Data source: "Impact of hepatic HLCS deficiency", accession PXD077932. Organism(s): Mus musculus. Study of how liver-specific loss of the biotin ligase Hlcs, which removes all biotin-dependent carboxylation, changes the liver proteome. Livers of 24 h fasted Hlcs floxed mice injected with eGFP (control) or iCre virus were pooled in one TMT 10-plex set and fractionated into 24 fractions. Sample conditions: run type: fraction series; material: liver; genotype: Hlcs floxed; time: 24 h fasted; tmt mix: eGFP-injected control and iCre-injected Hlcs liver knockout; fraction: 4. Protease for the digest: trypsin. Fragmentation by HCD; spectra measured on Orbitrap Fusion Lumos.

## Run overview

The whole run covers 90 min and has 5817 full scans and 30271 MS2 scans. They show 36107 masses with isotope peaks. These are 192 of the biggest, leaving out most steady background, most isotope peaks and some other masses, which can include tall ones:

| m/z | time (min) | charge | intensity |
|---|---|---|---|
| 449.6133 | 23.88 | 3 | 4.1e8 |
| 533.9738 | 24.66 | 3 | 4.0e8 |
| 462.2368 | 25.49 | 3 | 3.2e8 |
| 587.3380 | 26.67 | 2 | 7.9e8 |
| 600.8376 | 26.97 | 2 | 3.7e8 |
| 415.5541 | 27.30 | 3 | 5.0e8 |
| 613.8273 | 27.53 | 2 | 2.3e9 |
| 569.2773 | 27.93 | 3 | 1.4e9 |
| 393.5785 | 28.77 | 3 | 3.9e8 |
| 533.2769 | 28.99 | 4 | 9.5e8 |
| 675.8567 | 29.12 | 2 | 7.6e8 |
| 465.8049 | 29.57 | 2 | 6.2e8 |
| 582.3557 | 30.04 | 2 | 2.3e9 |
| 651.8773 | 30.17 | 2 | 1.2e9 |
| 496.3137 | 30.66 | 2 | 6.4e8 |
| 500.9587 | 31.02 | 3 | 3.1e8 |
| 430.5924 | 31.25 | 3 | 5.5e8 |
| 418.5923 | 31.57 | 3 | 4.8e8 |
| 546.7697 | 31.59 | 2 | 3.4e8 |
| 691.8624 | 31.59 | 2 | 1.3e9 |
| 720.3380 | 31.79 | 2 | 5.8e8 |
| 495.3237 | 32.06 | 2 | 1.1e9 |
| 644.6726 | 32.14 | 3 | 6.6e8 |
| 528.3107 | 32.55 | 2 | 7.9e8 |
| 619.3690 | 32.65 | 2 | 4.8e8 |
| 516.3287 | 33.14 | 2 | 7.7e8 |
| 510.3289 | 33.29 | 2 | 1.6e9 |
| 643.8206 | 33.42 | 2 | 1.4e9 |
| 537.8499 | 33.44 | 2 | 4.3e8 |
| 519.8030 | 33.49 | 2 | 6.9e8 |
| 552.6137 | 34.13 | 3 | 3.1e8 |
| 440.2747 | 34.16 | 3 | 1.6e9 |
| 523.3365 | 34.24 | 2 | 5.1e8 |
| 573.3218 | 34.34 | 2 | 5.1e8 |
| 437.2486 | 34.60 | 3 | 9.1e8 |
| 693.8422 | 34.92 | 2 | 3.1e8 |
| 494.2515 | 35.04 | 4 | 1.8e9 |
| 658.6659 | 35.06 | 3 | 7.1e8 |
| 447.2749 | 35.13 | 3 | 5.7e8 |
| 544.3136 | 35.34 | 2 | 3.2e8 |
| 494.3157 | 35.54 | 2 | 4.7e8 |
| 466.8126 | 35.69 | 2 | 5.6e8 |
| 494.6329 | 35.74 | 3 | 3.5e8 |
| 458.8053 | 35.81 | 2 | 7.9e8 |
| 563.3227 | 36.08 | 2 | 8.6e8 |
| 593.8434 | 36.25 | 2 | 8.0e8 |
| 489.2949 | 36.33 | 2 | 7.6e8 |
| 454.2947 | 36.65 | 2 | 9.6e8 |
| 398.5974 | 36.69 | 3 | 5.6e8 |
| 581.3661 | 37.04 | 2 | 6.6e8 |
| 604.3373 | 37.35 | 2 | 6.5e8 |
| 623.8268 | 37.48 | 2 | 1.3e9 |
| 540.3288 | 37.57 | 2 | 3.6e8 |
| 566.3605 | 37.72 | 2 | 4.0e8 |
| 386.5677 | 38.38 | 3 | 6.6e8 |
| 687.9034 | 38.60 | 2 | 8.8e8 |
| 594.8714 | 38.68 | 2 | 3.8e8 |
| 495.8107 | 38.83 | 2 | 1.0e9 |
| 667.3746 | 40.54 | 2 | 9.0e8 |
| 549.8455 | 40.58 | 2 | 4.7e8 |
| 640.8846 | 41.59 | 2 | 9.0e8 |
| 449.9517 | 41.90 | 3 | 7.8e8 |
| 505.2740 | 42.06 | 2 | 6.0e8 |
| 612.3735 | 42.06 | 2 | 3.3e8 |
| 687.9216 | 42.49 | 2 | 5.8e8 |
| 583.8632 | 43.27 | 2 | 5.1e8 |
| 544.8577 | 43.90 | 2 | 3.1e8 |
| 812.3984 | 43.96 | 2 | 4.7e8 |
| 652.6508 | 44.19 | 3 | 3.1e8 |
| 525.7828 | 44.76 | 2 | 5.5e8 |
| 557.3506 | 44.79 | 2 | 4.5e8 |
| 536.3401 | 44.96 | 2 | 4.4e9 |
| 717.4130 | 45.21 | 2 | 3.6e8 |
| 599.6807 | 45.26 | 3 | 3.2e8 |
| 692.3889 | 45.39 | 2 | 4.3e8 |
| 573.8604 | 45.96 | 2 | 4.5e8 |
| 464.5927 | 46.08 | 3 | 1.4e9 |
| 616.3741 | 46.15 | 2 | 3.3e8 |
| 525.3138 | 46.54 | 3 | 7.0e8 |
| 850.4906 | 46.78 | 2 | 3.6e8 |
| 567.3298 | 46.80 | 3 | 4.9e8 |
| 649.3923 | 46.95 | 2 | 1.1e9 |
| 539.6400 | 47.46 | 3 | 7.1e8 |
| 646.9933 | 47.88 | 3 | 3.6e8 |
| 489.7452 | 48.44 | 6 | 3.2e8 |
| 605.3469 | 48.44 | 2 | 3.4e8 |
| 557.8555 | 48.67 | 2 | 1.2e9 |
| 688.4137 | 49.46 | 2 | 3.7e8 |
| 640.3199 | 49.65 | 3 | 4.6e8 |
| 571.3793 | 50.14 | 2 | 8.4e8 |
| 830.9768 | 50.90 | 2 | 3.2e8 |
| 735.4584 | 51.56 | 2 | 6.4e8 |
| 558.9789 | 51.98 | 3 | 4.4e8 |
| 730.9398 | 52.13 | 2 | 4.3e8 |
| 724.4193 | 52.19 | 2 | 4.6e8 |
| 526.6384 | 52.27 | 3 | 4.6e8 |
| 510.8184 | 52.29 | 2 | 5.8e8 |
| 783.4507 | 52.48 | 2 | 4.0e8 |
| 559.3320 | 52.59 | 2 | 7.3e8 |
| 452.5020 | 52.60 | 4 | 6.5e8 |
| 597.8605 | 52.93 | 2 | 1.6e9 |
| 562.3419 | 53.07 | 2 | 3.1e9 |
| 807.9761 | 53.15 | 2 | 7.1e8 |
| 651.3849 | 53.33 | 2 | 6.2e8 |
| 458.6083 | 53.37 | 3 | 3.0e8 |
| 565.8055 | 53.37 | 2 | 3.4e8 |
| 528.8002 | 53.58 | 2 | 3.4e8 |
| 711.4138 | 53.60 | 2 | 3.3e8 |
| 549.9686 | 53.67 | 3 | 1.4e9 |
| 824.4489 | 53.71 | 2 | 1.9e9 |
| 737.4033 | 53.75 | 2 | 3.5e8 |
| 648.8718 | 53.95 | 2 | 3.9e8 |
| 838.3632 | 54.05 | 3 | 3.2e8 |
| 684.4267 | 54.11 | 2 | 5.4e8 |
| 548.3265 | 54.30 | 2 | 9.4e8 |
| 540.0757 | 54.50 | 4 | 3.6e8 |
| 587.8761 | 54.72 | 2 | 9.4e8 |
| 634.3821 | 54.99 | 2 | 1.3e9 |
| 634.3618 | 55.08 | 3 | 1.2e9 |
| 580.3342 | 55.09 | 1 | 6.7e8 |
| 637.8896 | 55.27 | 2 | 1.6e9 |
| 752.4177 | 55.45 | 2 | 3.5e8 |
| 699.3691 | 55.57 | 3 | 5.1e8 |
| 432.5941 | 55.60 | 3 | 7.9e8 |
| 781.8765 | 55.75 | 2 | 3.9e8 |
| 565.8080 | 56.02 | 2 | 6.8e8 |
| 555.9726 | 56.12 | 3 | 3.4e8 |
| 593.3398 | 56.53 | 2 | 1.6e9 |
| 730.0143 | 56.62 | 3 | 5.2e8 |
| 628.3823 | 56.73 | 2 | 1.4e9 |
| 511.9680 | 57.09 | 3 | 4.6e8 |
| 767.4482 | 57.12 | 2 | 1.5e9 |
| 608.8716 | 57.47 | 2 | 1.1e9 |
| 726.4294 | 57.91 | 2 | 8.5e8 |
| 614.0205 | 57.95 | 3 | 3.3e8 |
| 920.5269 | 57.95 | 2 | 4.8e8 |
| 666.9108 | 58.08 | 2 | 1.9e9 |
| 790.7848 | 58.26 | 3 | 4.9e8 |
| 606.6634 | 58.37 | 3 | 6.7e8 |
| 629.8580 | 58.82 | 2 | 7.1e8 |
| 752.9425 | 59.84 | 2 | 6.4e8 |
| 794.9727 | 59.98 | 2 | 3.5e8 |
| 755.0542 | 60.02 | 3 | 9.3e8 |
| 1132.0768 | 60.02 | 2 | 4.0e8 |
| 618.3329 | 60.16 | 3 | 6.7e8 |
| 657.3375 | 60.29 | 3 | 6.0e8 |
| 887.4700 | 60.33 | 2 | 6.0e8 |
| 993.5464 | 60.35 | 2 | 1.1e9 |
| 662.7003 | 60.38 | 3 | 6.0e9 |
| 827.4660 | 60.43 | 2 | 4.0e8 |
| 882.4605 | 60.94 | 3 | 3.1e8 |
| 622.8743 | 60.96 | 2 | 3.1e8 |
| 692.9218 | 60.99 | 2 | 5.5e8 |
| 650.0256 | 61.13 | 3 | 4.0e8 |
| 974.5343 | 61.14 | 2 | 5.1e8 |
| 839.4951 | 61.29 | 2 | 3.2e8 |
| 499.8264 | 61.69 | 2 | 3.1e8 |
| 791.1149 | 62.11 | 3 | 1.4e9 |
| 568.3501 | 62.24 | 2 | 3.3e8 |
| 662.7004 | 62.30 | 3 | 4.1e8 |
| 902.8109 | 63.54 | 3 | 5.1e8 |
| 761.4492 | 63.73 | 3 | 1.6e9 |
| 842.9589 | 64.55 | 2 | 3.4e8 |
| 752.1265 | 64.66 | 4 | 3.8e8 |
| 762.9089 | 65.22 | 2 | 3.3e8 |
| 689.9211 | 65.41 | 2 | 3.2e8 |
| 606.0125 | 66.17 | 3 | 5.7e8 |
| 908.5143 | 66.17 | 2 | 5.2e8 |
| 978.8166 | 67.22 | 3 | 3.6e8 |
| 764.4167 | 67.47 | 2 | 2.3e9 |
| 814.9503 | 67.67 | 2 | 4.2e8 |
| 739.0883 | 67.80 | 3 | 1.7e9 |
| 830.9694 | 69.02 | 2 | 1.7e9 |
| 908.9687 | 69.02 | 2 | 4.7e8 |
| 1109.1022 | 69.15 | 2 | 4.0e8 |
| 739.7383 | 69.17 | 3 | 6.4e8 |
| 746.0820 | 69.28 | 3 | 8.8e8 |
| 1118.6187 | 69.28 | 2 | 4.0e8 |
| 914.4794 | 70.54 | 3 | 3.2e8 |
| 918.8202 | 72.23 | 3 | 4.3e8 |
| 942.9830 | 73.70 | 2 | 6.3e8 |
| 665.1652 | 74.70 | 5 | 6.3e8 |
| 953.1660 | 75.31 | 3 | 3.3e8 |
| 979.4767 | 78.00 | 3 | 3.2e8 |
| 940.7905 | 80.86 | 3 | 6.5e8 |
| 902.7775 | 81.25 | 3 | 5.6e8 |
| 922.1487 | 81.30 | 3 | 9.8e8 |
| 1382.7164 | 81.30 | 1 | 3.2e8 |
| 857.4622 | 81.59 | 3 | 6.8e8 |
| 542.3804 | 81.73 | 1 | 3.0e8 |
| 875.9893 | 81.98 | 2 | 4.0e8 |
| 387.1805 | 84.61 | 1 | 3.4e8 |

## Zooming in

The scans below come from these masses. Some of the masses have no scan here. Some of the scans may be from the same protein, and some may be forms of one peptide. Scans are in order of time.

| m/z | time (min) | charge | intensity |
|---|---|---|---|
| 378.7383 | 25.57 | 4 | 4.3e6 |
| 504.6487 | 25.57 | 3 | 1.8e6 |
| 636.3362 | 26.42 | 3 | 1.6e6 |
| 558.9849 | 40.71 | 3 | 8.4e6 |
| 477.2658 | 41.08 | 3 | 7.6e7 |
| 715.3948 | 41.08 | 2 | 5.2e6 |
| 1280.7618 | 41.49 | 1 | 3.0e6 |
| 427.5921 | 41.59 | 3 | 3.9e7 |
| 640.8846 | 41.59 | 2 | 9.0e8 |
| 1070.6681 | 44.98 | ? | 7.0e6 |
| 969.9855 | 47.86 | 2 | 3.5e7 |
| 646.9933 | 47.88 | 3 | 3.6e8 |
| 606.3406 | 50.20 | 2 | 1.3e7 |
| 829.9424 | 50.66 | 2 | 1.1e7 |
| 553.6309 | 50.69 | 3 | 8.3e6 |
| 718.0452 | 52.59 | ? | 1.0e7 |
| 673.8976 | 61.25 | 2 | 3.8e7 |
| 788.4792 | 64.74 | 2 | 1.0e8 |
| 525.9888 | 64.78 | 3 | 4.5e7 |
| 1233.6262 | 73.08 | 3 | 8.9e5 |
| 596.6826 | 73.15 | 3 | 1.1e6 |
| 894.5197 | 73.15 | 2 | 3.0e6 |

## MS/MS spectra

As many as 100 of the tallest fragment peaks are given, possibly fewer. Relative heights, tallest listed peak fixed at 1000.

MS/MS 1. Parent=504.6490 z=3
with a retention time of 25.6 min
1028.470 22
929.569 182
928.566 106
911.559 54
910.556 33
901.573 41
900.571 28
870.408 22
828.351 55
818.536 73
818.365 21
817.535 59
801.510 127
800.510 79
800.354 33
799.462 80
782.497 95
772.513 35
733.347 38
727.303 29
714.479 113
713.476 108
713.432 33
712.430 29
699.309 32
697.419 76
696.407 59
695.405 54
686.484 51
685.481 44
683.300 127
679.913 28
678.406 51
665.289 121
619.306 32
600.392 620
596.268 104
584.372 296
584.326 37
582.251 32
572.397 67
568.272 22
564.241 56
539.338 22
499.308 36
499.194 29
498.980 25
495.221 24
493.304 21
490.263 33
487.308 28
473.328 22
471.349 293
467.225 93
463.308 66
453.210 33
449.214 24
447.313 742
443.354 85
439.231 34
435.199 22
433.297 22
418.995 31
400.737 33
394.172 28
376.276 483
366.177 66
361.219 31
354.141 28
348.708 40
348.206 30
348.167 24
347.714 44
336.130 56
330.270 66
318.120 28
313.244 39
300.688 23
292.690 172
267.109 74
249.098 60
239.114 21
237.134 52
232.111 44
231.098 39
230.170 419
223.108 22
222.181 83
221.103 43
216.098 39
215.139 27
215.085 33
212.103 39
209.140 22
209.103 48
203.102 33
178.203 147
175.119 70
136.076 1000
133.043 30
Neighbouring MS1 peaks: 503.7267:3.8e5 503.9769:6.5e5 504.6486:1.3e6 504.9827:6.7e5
Peak annotations: 209.103: int HA, 216.098: int SQ, 230.170: tag ion, 292.690: y(3)^2+, 330.270: a(1), 348.206: y(4)-NH3^2+, 376.276: y(1), 443.354: a(2), 447.313: y(2), 471.349: b(2), 572.397: a(3), 584.372: y(3), 600.392: b(3), 685.481: a(4), 695.405: y(4)-NH3, 712.430: y(4), 713.476: b(4), 772.513: a(5), 782.497: b(5)-H2O, 799.462: y(5), 800.510: b(5), 900.571: a(6), 910.556: b(6)-H2O, 928.566: b(6)
Best hit: K(tmt)IEISQHAK(tmt)
How sure: fairly high
Lower-ranked matches: (tmt)-KIEISQHAK(tmt) (very low)
From: Large ribosomal subunit protein eL43 (Rpl37a, P61514)

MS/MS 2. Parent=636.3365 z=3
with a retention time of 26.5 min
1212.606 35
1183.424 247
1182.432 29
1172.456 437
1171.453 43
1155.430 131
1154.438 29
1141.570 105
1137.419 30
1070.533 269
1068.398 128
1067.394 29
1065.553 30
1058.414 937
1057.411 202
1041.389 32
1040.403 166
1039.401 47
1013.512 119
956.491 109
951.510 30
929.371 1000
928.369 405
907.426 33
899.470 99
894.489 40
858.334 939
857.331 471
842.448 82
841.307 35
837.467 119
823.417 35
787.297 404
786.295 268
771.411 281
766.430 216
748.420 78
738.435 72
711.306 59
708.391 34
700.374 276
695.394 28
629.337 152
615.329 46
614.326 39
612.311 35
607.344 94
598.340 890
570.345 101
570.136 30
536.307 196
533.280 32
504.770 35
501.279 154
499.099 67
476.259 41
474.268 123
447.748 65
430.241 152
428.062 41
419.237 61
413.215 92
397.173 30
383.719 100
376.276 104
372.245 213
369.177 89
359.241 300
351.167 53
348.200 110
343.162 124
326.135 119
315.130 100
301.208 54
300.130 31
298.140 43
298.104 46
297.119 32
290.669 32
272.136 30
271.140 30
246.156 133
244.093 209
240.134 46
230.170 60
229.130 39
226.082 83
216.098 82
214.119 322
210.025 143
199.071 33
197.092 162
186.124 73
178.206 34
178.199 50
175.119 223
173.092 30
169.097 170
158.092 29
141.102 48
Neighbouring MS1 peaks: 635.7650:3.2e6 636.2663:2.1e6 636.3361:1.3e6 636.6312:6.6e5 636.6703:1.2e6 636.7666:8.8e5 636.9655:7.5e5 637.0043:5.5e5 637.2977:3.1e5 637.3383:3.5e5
Peak annotations: 158.092: y(1)-NH3, 175.119: y(1), 214.119: int AAA, 229.130: y(2)-NH3, 230.170: tag ion, 240.134: int PAA, 246.156: y(2), 271.140: int AAQ, 298.140: int APE, 301.208: b(1), 369.177: int EPAA, 372.245: b(2), 413.215: y(4)-NH3, 430.241: y(4), 501.279: y(5), 570.345: a(4), 598.340: b(4), 612.311: y(6)-NH3, 629.337: y(6), 695.394: b(5), 700.374: y(7), 738.435: a(6), 748.420: b(6)-H2O, 766.430: b(6), 771.411: y(8), 837.467: b(7), 842.448: y(9), 894.489: b(8), 899.470: y(10), 951.510: b(9), 956.491: y(11), 1013.512: y(12), 1065.553: b(11), 1070.533: y(13), 1141.570: y(14), 1212.606: y(15)
Best hit: (tmt)-AAPEPAAGGGGAAAQAPSAR
How sure: high
Lower-ranked matches: n/a
From: Cardiolipin synthase (CMP-forming) (Crls1, Q80ZM8)

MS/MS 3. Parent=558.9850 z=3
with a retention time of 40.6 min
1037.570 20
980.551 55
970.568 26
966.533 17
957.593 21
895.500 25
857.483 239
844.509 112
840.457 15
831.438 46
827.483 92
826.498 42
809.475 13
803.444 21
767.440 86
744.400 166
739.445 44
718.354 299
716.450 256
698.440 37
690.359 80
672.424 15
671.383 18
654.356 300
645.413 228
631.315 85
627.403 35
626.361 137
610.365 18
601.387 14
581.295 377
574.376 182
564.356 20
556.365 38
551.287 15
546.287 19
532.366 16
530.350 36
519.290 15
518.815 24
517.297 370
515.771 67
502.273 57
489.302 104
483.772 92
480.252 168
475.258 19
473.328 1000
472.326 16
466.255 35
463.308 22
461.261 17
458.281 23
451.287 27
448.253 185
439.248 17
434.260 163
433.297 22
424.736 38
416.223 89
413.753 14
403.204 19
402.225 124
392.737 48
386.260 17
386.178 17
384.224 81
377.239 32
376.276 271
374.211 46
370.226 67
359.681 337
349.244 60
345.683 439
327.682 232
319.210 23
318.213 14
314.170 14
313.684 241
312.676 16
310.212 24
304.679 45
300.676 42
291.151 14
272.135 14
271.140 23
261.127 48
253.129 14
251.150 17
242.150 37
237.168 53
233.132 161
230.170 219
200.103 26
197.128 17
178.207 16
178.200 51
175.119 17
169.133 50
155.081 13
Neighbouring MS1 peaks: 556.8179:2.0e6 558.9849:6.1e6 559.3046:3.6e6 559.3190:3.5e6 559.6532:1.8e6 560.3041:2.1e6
Peak annotations: 200.103: int QA, 230.170: tag ion, 237.168: y(2)^2+, 242.150: int LQ, 251.150: int HL, 271.140: int QAA, 349.244: a(1), 359.681: b(4)^2+, 376.276: y(1), 377.239: b(1), 384.224: int LQAA, 413.753: y(6)-H2O^2+, 416.223: b(5)^2+, 434.260: b(2), 473.328: y(2), 480.252: b(6)^2+, 515.771: b(7)^2+, 517.297: b(3)-CH4SO, 551.287: b(8)^2+, 556.365: y(3)-H2O, 574.376: y(3), 581.295: b(3), 627.403: y(4)-H2O, 645.413: y(4), 654.356: b(4)-CH4SO, 690.359: a(4), 698.440: y(5)-H2O, 716.450: y(5), 718.354: b(4), 767.440: b(5)-CH4SO, 803.444: a(5), 826.498: y(6)-H2O, 827.483: y(6)-NH3, 831.438: b(5), 844.509: y(6), 895.500: b(6)-CH4SO, 957.593: y(7), 966.533: b(7)-CH4SO, 1037.570: b(8)-CH4SO
Best hit: (tmt)-FGM(ox)HLQAATPK(tmt)
How sure: high
Lower-ranked matches: n/a
From: Ornithine transcarbamylase, mitochondrial (Otc, P11725)

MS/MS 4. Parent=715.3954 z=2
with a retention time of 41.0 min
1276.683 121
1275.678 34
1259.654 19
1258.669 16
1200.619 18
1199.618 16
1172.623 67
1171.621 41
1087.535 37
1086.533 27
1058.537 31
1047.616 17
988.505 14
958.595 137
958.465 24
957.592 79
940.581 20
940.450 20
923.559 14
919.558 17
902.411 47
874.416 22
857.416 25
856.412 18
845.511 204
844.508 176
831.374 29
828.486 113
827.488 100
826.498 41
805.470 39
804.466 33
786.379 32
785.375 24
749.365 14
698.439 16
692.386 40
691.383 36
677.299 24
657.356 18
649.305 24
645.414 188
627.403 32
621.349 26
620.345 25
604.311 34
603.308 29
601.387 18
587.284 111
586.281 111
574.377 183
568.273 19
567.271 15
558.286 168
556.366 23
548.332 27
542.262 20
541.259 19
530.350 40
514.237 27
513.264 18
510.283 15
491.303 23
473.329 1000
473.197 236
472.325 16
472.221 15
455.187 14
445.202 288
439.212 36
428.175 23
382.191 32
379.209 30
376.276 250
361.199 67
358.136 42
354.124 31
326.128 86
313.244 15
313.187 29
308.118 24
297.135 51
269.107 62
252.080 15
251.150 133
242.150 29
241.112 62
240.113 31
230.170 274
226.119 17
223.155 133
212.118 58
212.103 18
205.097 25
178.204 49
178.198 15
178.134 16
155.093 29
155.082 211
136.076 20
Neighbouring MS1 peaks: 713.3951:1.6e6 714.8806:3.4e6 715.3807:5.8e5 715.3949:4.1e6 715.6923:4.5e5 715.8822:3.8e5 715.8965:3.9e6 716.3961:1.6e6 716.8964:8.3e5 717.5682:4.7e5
Relative to scan 3, the neutral mass is about 245.16 Da lighter. Recurring here: that scan's y(1), y(2), y(3), y(4), y(6) and y(7). Moved by the same mass: that scan's b(4) to 473.197, b(5) to 586.281.
Peak annotations: 205.097: b(2), 230.170: tag ion, 313.187: int LQA, 326.128: int GMH, 376.276: y(1), 379.209: int HLQ, 382.191: int MHL, 439.212: int GMHL, 445.202: a(4), 455.187: b(4)-H2O, 473.197: b(4), 473.329: y(2), 556.366: y(3)-H2O, 558.286: a(5), 568.273: b(5)-H2O, 574.377: y(3), 586.281: b(5), 627.403: y(4)-H2O, 645.414: y(4), 698.439: y(5)-H2O, 785.375: b(7), 826.498: y(6)-H2O, 827.488: y(6)-NH3, 844.508: y(6), 856.412: b(8), 957.592: y(7)
Best hit: FGMHLQAATPK(tmt)
How sure: high
Lower-ranked matches: n/a
From: Ornithine transcarbamylase, mitochondrial (Otc, P11725)

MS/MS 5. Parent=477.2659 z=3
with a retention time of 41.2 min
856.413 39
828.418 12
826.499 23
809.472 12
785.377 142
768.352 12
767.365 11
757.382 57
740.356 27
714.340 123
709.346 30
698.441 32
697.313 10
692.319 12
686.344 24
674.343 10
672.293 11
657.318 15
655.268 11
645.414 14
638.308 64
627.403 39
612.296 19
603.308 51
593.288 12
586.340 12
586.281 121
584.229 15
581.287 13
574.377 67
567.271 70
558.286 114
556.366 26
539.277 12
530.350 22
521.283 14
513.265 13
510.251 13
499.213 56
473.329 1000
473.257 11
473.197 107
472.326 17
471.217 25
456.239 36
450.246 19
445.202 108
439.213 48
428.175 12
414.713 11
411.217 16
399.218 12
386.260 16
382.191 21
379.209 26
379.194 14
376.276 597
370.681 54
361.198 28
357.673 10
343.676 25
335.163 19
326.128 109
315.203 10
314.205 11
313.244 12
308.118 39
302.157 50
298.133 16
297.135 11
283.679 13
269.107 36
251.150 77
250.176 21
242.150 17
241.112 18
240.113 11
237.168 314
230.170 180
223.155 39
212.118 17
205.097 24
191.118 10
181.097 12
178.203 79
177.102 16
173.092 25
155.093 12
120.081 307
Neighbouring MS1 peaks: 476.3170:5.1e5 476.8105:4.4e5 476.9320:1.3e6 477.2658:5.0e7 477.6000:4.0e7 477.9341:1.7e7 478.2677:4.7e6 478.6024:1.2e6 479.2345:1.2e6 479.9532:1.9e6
Same neutral mass as scan 4, at another charge and at about the same time. The peaks in common include that scan's b(4), b(5), b(7), b(8), y(1), y(2), y(3) and y(4).
Peak annotations: 120.081: imm(F), 173.092: int AT, 177.102: a(2), 205.097: b(2), 223.155: int HL-CO, 230.170: tag ion, 237.168: y(2)^2+, 241.112: int MH-CO, 242.150: int LQ, 251.150: int HL, 269.107: int MH, 314.205: y(4)-H2O^2+, 326.128: int GMH, 357.673: b(6)^2+, 376.276: y(1), 379.209: int HLQ, 382.191: int MHL, 439.213: int GMHL, 445.202: a(4), 450.246: int HLQA, 473.197: b(4), 473.329: y(2), 510.251: int MHLQ, 556.366: y(3)-H2O, 558.286: a(5), 574.377: y(3), 586.281: b(5), 627.403: y(4)-H2O, 645.414: y(4), 686.344: a(6), 697.313: b(6)-NH3, 698.441: y(5)-H2O, 714.340: b(6), 757.382: a(7), 767.365: b(7)-H2O, 768.352: b(7)-NH3, 785.377: b(7), 826.499: y(6)-H2O, 828.418: a(8), 856.413: b(8)
Best hit: FGMHLQAATPK(tmt)
How sure: high
Lower-ranked matches: n/a
From: Ornithine transcarbamylase, mitochondrial (Otc, P11725)

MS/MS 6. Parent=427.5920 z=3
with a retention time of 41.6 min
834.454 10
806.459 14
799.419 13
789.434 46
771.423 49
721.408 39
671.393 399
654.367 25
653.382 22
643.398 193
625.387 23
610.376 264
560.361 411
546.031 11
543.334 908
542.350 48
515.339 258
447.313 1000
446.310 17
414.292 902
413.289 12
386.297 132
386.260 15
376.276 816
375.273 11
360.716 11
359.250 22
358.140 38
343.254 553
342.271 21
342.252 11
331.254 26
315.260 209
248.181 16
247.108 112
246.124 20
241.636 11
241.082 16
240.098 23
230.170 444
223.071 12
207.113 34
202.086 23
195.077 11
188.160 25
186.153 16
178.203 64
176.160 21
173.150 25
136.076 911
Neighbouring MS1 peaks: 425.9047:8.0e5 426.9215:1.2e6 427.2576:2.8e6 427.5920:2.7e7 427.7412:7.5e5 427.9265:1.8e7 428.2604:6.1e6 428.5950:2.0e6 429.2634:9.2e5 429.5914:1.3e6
Peak annotations: 136.076: imm(Y), 230.170: tag ion, 315.260: a(1), 343.254: b(1), 359.250: y(1)-NH3, 376.276: y(1), 386.297: a(2), 414.292: b(2), 447.313: y(2), 515.339: a(3), 543.334: b(3), 610.376: y(3), 643.398: a(4), 653.382: b(4)-H2O, 654.367: b(4)-NH3, 671.393: b(4), 721.408: y(4)-NH3, 806.459: a(5), 834.454: b(5)
Best hit: (tmt)-LAEQYAK(tmt)
How sure: high
Lower-ranked matches: n/a
From: Ornithine transcarbamylase, mitochondrial (Otc, P11725)

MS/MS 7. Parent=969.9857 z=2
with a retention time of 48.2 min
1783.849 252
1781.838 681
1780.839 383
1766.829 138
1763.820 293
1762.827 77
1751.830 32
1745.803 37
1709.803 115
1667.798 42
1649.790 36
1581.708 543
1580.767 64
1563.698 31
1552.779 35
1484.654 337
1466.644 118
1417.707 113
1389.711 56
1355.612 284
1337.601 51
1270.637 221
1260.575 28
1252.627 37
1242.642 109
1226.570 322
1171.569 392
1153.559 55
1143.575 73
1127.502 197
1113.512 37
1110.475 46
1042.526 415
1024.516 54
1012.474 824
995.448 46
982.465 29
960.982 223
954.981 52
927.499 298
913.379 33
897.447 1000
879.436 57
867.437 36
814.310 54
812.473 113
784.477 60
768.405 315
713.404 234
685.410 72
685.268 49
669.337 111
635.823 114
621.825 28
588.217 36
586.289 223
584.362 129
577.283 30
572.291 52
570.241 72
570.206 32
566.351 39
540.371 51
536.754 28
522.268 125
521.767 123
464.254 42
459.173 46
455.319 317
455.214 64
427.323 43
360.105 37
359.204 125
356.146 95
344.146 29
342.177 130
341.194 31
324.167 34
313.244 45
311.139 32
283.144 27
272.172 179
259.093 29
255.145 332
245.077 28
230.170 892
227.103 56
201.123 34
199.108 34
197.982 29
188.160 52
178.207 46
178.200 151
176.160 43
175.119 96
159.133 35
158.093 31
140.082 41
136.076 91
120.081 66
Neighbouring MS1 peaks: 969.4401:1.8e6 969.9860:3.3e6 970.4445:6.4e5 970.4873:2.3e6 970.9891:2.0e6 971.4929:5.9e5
Peak annotations: 120.081: imm(F), 136.076: imm(Y), 158.093: y(1)-NH3, 175.119: y(1), 199.108: int PE-CO, 227.103: int PE, 230.170: tag ion, 245.077: int DE, 255.145: y(2)-NH3, 259.093: int EE, 272.172: y(2), 283.144: int FY-CO, 311.139: int FY, 341.194: y(3)-H2O, 342.177: y(3)-NH3, 344.146: int EVD, 356.146: int PEE, 359.204: y(3), 360.105: int DDE, 427.323: a(2), 455.214: int PEEV, 455.319: b(2), 459.173: int EVDD, 521.767: b(7)^2+, 522.268: y(4), 566.351: b(3)-H2O, 570.241: int PEEVD, 577.283: b(8)-H2O^2+, 584.362: b(3), 586.289: b(8)^2+, 635.823: b(9)^2+, 669.337: y(5), 685.268: int PEEVDD, 685.410: a(4), 713.404: b(4), 768.405: y(6), 784.477: a(5), 812.473: b(5), 879.436: y(7)-H2O, 897.447: y(7), 927.499: b(6), 960.982: parent-H2O^2+, 995.448: y(8)-NH3, 1012.474: y(8), 1024.516: b(7)-H2O, 1042.526: b(7), 1110.475: y(9)-NH3, 1127.502: y(9), 1143.575: a(8), 1153.559: b(8)-H2O, 1171.569: b(8), 1226.570: y(10), 1242.642: a(9), 1252.627: b(9)-H2O, 1270.637: b(9), 1337.601: y(11)-H2O, 1355.612: y(11), 1389.711: a(10), 1417.707: b(10), 1466.644: y(12)-H2O, 1484.654: y(12), 1552.779: a(11), 1563.698: y(13)-H2O, 1580.767: b(11), 1581.708: y(13), 1649.790: b(12)-H2O, 1667.798: b(12)
Best hit: K(tmt)PEEVDDEVFYSPR
How sure: high
Lower-ranked matches: n/a
From: Ornithine transcarbamylase, mitochondrial (Otc, P11725)

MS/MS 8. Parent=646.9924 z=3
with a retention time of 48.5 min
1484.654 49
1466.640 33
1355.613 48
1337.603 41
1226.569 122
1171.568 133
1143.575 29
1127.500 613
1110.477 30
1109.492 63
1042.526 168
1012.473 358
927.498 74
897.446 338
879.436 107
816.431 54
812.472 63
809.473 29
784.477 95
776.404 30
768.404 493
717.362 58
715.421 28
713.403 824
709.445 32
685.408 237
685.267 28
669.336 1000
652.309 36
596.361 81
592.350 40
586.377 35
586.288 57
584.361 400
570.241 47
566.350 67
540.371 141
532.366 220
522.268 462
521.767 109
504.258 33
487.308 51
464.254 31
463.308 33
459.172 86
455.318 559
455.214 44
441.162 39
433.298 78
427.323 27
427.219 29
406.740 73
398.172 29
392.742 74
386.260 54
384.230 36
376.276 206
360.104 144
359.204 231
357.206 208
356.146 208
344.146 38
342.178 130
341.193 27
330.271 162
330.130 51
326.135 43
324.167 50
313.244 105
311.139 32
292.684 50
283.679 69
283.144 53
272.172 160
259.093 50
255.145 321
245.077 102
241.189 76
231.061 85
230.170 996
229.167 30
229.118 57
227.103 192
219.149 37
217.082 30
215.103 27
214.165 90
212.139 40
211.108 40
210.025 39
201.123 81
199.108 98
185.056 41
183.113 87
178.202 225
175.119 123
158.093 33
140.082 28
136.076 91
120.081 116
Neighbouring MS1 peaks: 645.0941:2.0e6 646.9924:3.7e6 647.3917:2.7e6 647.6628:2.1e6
The same neutral mass as scan 7, at another charge and at about the same time. The peaks in common include that scan's y(5), y(6), y(7), y(8), y(9), y(10), y(11) and y(12).
Peak annotations: 120.081: imm(F), 136.076: imm(Y), 158.093: y(1)-NH3, 175.119: y(1), 199.108: int PE-CO, 201.123: int EV-CO, 211.108: int EV-H2O, 215.103: int VD, 217.082: int DE-CO, 227.103: int PE, 229.118: int EV, 230.170: tag ion, 231.061: int DD, 245.077: int DE, 255.145: y(2)-NH3, 259.093: int EE, 272.172: y(2), 283.144: int FY-CO, 283.679: b(3)-H2O^2+, 292.684: b(3)^2+, 311.139: int FY, 326.135: int EVD-H2O, 330.130: int VDD, 330.271: a(1), 341.193: y(3)-H2O, 342.178: y(3)-NH3, 344.146: int EVD, 356.146: int PEE, 357.206: b(4)^2+, 359.204: y(3), 360.104: int DDE, 398.172: int FYS, 406.740: b(5)^2+, 427.323: a(2), 455.214: int PEEV, 455.318: b(2), 459.172: int EVDD, 464.254: b(6)^2+, 504.258: y(4)-H2O, 521.767: b(7)^2+, 522.268: y(4), 566.350: b(3)-H2O, 570.241: int PEEVD, 584.361: b(3), 586.288: b(8)^2+, 652.309: y(5)-NH3, 669.336: y(5), 685.267: int PEEVDD, 685.408: a(4), 713.403: b(4), 768.404: y(6), 784.477: a(5), 812.472: b(5), 879.436: y(7)-H2O, 897.446: y(7), 927.498: b(6), 1012.473: y(8), 1042.526: b(7), 1109.492: y(9)-H2O, 1110.477: y(9)-NH3, 1127.500: y(9), 1143.575: a(8), 1171.568: b(8), 1226.569: y(10), 1337.603: y(11)-H2O, 1355.613: y(11), 1466.640: y(12)-H2O, 1484.654: y(12)
Best hit: K(tmt)PEEVDDEVFYSPR
How sure: high
Lower-ranked matches: n/a
From: Ornithine transcarbamylase, mitochondrial (Otc, P11725)

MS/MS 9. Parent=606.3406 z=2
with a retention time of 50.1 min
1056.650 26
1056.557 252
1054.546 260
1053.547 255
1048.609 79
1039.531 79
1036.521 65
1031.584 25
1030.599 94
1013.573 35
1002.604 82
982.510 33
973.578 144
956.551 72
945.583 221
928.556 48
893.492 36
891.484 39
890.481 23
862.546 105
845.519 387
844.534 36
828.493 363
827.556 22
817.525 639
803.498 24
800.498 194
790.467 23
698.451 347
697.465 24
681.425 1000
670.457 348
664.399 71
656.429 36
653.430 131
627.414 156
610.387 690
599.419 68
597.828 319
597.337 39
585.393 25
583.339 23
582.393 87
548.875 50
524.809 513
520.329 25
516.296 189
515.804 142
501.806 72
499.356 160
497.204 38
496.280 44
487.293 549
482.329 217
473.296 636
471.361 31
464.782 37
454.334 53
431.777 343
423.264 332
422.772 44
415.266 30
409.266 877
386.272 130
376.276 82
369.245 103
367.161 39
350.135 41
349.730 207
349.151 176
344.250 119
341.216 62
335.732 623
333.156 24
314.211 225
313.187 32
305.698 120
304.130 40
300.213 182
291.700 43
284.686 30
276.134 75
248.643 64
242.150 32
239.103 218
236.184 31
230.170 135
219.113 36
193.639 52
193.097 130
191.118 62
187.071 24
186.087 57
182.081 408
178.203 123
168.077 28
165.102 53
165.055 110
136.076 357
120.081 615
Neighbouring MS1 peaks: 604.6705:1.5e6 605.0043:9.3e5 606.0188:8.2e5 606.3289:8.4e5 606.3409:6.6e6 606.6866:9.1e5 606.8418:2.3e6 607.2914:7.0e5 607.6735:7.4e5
Peak annotations: 120.081: imm(F), 136.076: imm(Y), 182.081: y(1), 186.087: int QG, 191.118: int AF-CO, 219.113: int AF, 230.170: tag ion, 239.103: y(2), 242.150: int LQ, 276.134: int FQ, 313.187: int LQA, 333.156: int FQG, 341.216: b(4)-NH3^2+, 349.151: y(3)-H2O, 349.730: b(4)^2+, 350.135: y(3)-NH3, 367.161: y(3), 386.272: b(1), 423.264: b(5)^2+, 471.361: a(2), 482.329: b(2)-NH3, 487.293: b(6)^2+, 497.204: y(4)-NH3, 499.356: b(2), 515.804: b(7)^2+, 597.337: parent-H2O^2+, 597.828: parent-NH3^2+, 599.419: a(3), 610.387: b(3)-NH3, 627.414: b(3), 670.457: a(4), 681.425: b(4)-NH3, 698.451: b(4), 817.525: a(5), 828.493: b(5)-NH3, 845.519: b(5), 945.583: a(6), 956.551: b(6)-NH3, 973.578: b(6), 1002.604: a(7), 1013.573: b(7)-NH3, 1030.599: b(7)
Best hit: (tmt)-RLQAFQGY
How sure: high
Lower-ranked matches: n/a
From: Ornithine transcarbamylase, mitochondrial (Otc, P11725)

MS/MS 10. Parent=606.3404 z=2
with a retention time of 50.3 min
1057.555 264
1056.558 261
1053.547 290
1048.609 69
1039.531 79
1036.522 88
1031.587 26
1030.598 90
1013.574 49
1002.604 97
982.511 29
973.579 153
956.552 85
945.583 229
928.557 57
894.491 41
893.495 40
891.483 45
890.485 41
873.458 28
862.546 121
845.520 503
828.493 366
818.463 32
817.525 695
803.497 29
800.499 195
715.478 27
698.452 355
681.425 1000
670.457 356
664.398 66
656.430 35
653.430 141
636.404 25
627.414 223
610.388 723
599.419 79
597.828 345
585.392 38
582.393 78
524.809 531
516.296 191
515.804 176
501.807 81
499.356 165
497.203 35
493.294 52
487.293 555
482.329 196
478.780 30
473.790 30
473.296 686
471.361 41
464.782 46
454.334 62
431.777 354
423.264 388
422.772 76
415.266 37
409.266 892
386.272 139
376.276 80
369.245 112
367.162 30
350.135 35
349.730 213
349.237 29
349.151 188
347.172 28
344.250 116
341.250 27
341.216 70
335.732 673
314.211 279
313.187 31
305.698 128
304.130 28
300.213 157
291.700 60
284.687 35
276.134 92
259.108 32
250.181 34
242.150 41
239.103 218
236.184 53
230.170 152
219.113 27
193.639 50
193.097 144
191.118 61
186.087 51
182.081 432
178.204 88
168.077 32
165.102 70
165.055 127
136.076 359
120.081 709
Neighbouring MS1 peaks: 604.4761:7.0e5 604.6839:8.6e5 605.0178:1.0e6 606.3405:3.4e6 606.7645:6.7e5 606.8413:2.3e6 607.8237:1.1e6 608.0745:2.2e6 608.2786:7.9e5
Same precursor as scan 9 and at about the same time. The peaks in common include scan 9's b(5)^2+, b(6), b(6)^2+, b(7), b(7)^2+, y(1), y(2) and y(3).
Peak annotations: 120.081: imm(F), 136.076: imm(Y), 182.081: y(1), 186.087: int QG, 191.118: int AF-CO, 219.113: int AF, 230.170: tag ion, 239.103: y(2), 242.150: int LQ, 276.134: int FQ, 313.187: int LQA, 341.216: b(4)-NH3^2+, 347.172: int QAF, 349.151: y(3)-H2O, 349.730: b(4)^2+, 350.135: y(3)-NH3, 367.162: y(3), 386.272: b(1), 423.264: b(5)^2+, 471.361: a(2), 478.780: b(6)-NH3^2+, 482.329: b(2)-NH3, 487.293: b(6)^2+, 497.203: y(4)-NH3, 499.356: b(2), 515.804: b(7)^2+, 597.828: parent-NH3^2+, 599.419: a(3), 610.388: b(3)-NH3, 627.414: b(3), 670.457: a(4), 681.425: b(4)-NH3, 698.452: b(4), 817.525: a(5), 828.493: b(5)-NH3, 845.520: b(5), 945.583: a(6), 956.552: b(6)-NH3, 973.579: b(6), 1002.604: a(7), 1013.574: b(7)-NH3, 1030.598: b(7)
Best hit: (tmt)-RLQAFQGY
How sure: high
Lower-ranked matches: n/a
From: Ornithine transcarbamylase, mitochondrial (Otc, P11725)

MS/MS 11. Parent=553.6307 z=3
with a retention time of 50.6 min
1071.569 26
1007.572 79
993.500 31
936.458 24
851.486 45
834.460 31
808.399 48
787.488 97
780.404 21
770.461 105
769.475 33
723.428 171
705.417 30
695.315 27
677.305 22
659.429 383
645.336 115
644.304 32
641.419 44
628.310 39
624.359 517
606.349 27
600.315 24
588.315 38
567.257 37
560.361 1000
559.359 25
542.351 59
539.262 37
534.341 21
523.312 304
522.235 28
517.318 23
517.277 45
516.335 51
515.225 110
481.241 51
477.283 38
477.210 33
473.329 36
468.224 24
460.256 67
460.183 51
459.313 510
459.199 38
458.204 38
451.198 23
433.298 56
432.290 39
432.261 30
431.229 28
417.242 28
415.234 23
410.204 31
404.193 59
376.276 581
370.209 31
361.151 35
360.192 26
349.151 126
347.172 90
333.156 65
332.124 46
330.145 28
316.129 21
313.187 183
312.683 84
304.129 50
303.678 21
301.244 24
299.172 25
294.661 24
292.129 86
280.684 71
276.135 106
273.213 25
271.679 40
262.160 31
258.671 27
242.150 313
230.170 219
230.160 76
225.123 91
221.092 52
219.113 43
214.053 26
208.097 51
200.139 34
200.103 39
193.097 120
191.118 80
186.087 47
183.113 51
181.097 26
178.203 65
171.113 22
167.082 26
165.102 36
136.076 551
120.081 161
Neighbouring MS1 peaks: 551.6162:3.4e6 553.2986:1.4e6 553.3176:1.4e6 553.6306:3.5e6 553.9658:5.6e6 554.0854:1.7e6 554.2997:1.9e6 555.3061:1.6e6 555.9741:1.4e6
Peak annotations: 120.081: imm(F), 136.076: imm(Y), 225.123: b(2)-NH3, 230.160: y(2)-CH4SO^2+, 230.170: tag ion, 242.150: b(2), 262.160: y(2)^2+, 280.684: y(3)-CH4SO^2+, 303.678: y(3)-H2O^2+, 312.683: y(3)^2+, 313.187: b(3), 333.156: int FQG, 347.172: int QAF, 349.151: int QGY, 376.276: y(1), 404.193: int AFQG, 417.242: y(5)-H2O^2+, 432.261: a(4), 459.313: y(2)-CH4SO, 460.256: b(4), 477.210: int QGYQ, 523.312: y(2), 560.361: y(3)-CH4SO, 588.315: b(5), 600.315: y(8)^2+, 606.349: y(3)-H2O, 624.359: y(3), 628.310: b(6)-NH3, 645.336: b(6), 659.429: y(4)-CH4SO, 705.417: y(4)-H2O, 723.428: y(4), 780.404: a(7), 787.488: y(5)-CH4SO, 808.399: b(7), 834.460: y(5)-NH3, 851.486: y(5), 936.458: b(8), 1007.572: y(7)-CH4SO, 1071.569: y(7)
Best hit: LQAFQGYQVTM(ox)K(tmt)
How sure: high
Lower-ranked matches: n/a
From: Ornithine transcarbamylase, mitochondrial (Otc, P11725)

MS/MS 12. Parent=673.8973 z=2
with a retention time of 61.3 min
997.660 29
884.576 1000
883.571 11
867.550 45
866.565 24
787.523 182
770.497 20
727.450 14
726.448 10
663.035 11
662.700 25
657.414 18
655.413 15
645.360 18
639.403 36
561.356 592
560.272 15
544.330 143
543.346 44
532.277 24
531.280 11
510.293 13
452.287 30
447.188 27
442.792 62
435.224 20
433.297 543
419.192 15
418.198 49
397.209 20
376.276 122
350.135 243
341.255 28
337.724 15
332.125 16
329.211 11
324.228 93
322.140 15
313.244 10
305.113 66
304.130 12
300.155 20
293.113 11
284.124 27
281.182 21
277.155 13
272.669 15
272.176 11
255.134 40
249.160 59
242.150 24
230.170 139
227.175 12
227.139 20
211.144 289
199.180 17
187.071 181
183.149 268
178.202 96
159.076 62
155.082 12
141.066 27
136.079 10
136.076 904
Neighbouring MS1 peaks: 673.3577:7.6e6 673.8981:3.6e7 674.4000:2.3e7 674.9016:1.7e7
Peak annotations: 136.076: imm(Y), 159.076: a(2), 183.149: int LP-CO, 187.071: b(2), 199.180: int LL-CO, 211.144: int LP, 227.175: int LL, 230.170: tag ion, 242.150: int LQ, 249.160: int YL-CO, 277.155: int YL, 293.113: int EY, 322.140: a(3), 324.228: int LPL, 332.125: b(3)-H2O, 350.135: b(3), 376.276: y(1), 433.297: y(2), 442.792: y(6)^2+, 452.287: int PLLQ, 532.277: a(5), 543.346: y(3)-H2O, 544.330: y(3)-NH3, 560.272: b(5), 561.356: y(3), 657.414: y(4)-NH3, 770.497: y(5)-NH3, 787.523: y(5), 867.550: y(6)-NH3, 884.576: y(6), 997.660: y(7)
Best hit: GEYLPLLQGK(tmt)
How sure: high
Lower-ranked matches: n/a
From: Ornithine transcarbamylase, mitochondrial (Otc, P11725)

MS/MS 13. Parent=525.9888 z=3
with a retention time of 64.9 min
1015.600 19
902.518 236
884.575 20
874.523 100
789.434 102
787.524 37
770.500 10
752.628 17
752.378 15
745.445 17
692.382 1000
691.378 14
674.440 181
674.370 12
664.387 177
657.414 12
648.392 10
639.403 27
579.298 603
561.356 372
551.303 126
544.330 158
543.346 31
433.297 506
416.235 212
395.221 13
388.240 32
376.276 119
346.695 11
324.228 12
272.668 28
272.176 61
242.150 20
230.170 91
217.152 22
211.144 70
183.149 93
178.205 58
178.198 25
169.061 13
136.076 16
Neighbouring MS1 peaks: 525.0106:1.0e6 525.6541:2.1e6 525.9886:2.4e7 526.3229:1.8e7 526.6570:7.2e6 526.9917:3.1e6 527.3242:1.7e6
Relative to scan 12, the neutral mass is about 229.16 Da heavier. Shared peaks include scan 12's y(1), y(2), y(3), y(5) and y(6). Shifted by that mass: that scan's b(2) to 416.235, b(3) to 579.298, b(5) to 789.434.
Peak annotations: 136.076: imm(Y), 183.149: int LP-CO, 211.144: int LP, 217.152: y(2)^2+, 230.170: tag ion, 242.150: int LQ, 272.668: y(3)-NH3^2+, 324.228: int LPL, 376.276: y(1), 388.240: a(2), 416.235: b(2), 433.297: y(2), 543.346: y(3)-H2O, 544.330: y(3)-NH3, 551.303: a(3), 561.356: y(3), 579.298: b(3), 657.414: y(4)-NH3, 664.387: a(4), 674.370: b(4)-H2O, 674.440: y(4), 692.382: b(4), 770.500: y(5)-NH3, 787.524: y(5), 789.434: b(5), 874.523: a(6), 884.575: y(6), 902.518: b(6), 1015.600: b(7)
Best hit: (tmt)-GEYLPLLQGK(tmt)
How sure: high
Lower-ranked matches: n/a
From: Ornithine transcarbamylase, mitochondrial (Otc, P11725)

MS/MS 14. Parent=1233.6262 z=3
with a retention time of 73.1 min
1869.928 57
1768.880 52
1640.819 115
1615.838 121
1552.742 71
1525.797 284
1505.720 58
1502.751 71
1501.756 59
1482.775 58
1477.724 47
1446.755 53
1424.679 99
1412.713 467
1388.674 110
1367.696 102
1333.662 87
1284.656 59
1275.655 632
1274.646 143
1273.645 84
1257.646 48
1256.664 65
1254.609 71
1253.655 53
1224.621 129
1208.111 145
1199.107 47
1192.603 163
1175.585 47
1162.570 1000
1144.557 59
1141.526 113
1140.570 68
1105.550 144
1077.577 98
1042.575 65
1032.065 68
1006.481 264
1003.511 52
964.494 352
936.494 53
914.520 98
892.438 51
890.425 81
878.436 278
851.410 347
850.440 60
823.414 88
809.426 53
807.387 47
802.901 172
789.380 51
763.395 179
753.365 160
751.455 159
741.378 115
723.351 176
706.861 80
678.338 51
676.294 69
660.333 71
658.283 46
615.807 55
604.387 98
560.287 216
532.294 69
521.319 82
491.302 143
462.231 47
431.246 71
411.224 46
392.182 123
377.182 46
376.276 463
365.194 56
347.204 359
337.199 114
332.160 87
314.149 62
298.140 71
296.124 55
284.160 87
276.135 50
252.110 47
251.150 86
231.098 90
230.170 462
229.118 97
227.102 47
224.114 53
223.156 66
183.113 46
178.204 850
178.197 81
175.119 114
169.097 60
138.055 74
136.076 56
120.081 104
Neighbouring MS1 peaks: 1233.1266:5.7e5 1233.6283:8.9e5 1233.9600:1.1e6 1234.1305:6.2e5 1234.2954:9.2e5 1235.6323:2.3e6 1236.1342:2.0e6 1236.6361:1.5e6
Peak annotations: 120.081: imm(F), 175.119: y(1), 183.113: b(2)-H2O, 252.110: int GGH, 276.135: int GFA, 284.160: b(3)-H2O, 314.149: int PSF-H2O, 332.160: int PSF, 347.204: y(3), 365.194: int LGGH, 377.182: int TGFA, 462.231: y(4), 706.861: y(13)^2+, 763.395: y(7), 789.380: b(8)-H2O, 807.387: b(8), 892.438: y(8), 1006.481: y(9), 1105.550: y(10), 1144.557: y(11)-H2O, 1162.570: y(11), 1199.107: y(22)-H2O^2+, 1208.111: y(22)^2+, 1256.664: a(13), 1257.646: y(12)-H2O, 1275.655: y(12), 1284.656: b(13), 1333.662: y(25)^2+, 1412.713: y(13), 1446.755: y(27)^2+, 1525.797: y(14), 1640.819: y(15), 1768.880: y(16), 1869.928: y(17)
Best hit: LSTETGFALLGGHPSFLTTQDIHLGVNESLTDTAR
How sure: high
Lower-ranked matches: n/a
From: Ornithine transcarbamylase, mitochondrial (Otc, P11725)

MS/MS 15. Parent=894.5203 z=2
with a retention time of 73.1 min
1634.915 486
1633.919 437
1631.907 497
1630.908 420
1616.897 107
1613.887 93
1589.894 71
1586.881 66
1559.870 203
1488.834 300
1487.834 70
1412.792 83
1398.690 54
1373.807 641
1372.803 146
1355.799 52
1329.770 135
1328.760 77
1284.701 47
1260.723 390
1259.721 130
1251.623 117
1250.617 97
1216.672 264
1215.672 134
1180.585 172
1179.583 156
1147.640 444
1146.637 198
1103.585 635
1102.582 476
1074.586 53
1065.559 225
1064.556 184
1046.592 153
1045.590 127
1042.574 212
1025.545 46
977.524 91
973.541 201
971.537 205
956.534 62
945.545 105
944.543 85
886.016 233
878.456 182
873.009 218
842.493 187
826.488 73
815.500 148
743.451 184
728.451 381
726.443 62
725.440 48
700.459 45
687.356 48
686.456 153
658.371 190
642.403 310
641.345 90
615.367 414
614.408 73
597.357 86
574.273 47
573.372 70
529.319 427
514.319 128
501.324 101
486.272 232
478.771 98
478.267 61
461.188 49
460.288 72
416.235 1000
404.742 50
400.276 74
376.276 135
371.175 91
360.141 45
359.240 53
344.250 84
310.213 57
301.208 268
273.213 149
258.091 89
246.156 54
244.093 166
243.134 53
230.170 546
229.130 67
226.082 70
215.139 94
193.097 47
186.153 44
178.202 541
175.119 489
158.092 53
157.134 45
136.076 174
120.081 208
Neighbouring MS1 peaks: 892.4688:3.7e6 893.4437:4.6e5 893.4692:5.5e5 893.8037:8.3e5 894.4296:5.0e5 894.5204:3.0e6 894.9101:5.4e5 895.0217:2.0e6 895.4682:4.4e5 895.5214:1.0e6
Peak annotations: 158.092: y(1)-NH3, 175.119: y(1), 229.130: y(2)-NH3, 230.170: tag ion, 246.156: y(2), 273.213: a(1), 301.208: b(1), 359.240: y(3), 360.141: int TEE, 416.235: b(2), 460.288: y(4), 461.188: int TTEE, 501.324: a(3), 529.319: b(3), 573.372: y(5), 614.408: a(4), 642.403: b(4), 686.456: y(6), 725.440: b(5)-H2O, 743.451: b(5), 815.500: y(7), 826.488: b(6)-H2O, 944.543: y(8), 945.545: a(7), 973.541: b(7), 1045.590: y(9), 1046.592: y(9) M+1, 1074.586: a(8), 1102.582: b(8), 1103.585: b(8) M+1, 1146.637: y(10), 1215.672: b(9), 1259.721: y(11), 1328.760: b(10), 1372.803: y(12), 1487.834: y(13)
Best hit: (tmt)-ADLLTTEEILTLAR
How sure: high
Lower-ranked matches: n/a
From: Molybdenum cofactor biosynthesis protein 1 (Mocs1, Q5RKZ7)

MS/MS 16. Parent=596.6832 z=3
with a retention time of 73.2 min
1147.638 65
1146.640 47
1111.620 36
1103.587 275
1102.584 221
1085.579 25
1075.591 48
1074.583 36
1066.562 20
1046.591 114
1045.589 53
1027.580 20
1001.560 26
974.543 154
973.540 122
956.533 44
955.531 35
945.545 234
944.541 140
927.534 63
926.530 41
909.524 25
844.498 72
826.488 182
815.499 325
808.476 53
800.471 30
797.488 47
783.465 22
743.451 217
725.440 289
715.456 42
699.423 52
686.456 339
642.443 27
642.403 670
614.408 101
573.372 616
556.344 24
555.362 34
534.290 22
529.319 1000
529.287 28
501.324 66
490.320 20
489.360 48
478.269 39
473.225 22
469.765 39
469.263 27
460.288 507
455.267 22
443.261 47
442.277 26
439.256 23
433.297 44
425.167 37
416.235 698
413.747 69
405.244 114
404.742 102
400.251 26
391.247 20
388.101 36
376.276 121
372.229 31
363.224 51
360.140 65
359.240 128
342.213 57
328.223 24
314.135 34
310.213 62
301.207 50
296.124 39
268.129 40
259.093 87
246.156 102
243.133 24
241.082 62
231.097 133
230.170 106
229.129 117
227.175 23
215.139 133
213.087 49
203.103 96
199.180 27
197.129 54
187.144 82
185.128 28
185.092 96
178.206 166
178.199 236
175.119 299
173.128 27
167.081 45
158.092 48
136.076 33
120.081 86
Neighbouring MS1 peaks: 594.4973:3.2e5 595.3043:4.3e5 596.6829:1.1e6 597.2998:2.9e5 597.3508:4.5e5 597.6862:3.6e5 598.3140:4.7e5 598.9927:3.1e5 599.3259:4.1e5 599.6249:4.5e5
Same neutral mass as scan 15, in a different charge state and at about the same time. Shared peaks include that scan's y(3), y(4), y(5), y(6), y(7), y(8), y(9) and y(10).
Peak annotations: 158.092: y(1)-NH3, 175.119: y(1), 185.092: int TT-H2O, 185.128: int LA, 187.144: int LT-CO, 197.129: int LT-H2O, 199.180: int LL-CO, 203.103: int TT, 213.087: int TE-H2O, 215.139: int LT, 227.175: int LL, 229.129: y(2)-NH3, 230.170: tag ion, 231.097: int TE, 241.082: int EE-H2O, 243.133: int EI, 246.156: y(2), 259.093: int EE, 301.207: b(1), 310.213: int LLT-H2O, 328.223: int LLT, 342.213: y(3)-NH3, 359.240: y(3), 360.140: int TEE, 416.235: b(2), 442.277: y(4)-H2O, 443.261: y(4)-NH3, 460.288: y(4), 473.225: int TEEI, 501.324: a(3), 529.319: b(3), 555.362: y(5)-H2O, 556.344: y(5)-NH3, 573.372: y(5), 614.408: a(4), 642.403: b(4), 686.456: y(6), 715.456: a(5), 725.440: b(5)-H2O, 743.451: b(5), 797.488: y(7)-H2O, 815.499: y(7), 826.488: b(6)-H2O, 844.498: b(6), 926.530: y(8)-H2O, 944.541: y(8), 945.545: a(7), 955.531: b(7)-H2O, 973.540: b(7), 1027.580: y(9)-H2O, 1045.589: y(9), 1074.583: a(8), 1075.591: a(8) M+1, 1102.584: b(8), 1103.587: b(8) M+1, 1146.640: y(10), 1147.638: y(10) M+1
Best hit: (tmt)-ADLLTTEEILTLAR
How sure: high
Lower-ranked matches: n/a
From: Molybdenum cofactor biosynthesis protein 1 (Mocs1, Q5RKZ7)

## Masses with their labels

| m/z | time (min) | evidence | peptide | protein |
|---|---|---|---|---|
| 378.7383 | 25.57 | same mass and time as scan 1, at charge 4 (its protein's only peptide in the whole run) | K(tmt)IEISQHAK(tmt) (site uncertain) | Rpl37a (rests on one peptide) |
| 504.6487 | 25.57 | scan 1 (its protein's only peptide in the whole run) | K(tmt)IEISQHAK(tmt) (site uncertain) | Rpl37a (rests on one peptide) |
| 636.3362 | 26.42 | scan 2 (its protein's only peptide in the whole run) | (tmt)-AAPEPAAGGGGAAAQAPSAR | Crls1 (rests on one peptide) |
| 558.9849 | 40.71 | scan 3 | (tmt)-FGM(ox)HLQAATPK(tmt) | Otc |
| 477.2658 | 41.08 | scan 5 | FGMHLQAATPK(tmt) | Otc |
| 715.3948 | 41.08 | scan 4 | FGMHLQAATPK(tmt) | Otc |
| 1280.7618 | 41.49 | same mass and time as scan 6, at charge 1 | (tmt)-LAEQYAK(tmt) | Otc |
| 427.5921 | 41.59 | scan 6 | (tmt)-LAEQYAK(tmt) | Otc |
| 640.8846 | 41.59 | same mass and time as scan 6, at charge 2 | (tmt)-LAEQYAK(tmt) | Otc |
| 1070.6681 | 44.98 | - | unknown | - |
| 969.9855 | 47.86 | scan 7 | K(tmt)PEEVDDEVFYSPR | Otc |
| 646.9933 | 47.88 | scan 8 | K(tmt)PEEVDDEVFYSPR | Otc |
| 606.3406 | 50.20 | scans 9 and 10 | (tmt)-RLQAFQGY | Otc |
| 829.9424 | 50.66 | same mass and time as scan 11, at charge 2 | LQAFQGYQVTM(ox)K(tmt) | Otc |
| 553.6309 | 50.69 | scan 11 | LQAFQGYQVTM(ox)K(tmt) | Otc |
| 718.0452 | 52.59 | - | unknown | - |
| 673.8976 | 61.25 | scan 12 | GEYLPLLQGK(tmt) | Otc |
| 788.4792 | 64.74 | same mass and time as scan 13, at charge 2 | (tmt)-GEYLPLLQGK(tmt) | Otc |
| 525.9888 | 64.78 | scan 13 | (tmt)-GEYLPLLQGK(tmt) | Otc |
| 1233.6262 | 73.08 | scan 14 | LSTETGFALLGGHPSFLTTQDIHLGVNESLTDTAR | Otc |
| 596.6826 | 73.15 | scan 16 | (tmt)-ADLLTTEEILTLAR | Mocs1 |
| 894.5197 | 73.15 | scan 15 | (tmt)-ADLLTTEEILTLAR | Mocs1 |

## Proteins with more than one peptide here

- Scans 3, 4, 5, 6, 7, 8, 9, 10, 11, 12, 13 and 14: 7 peptides of Ornithine transcarbamylase, mitochondrial (Otc, P11725). These scans cover residues 71-80, 95-129, 211-221, 232-238, 277-289 and 307-320 of its 354 residues.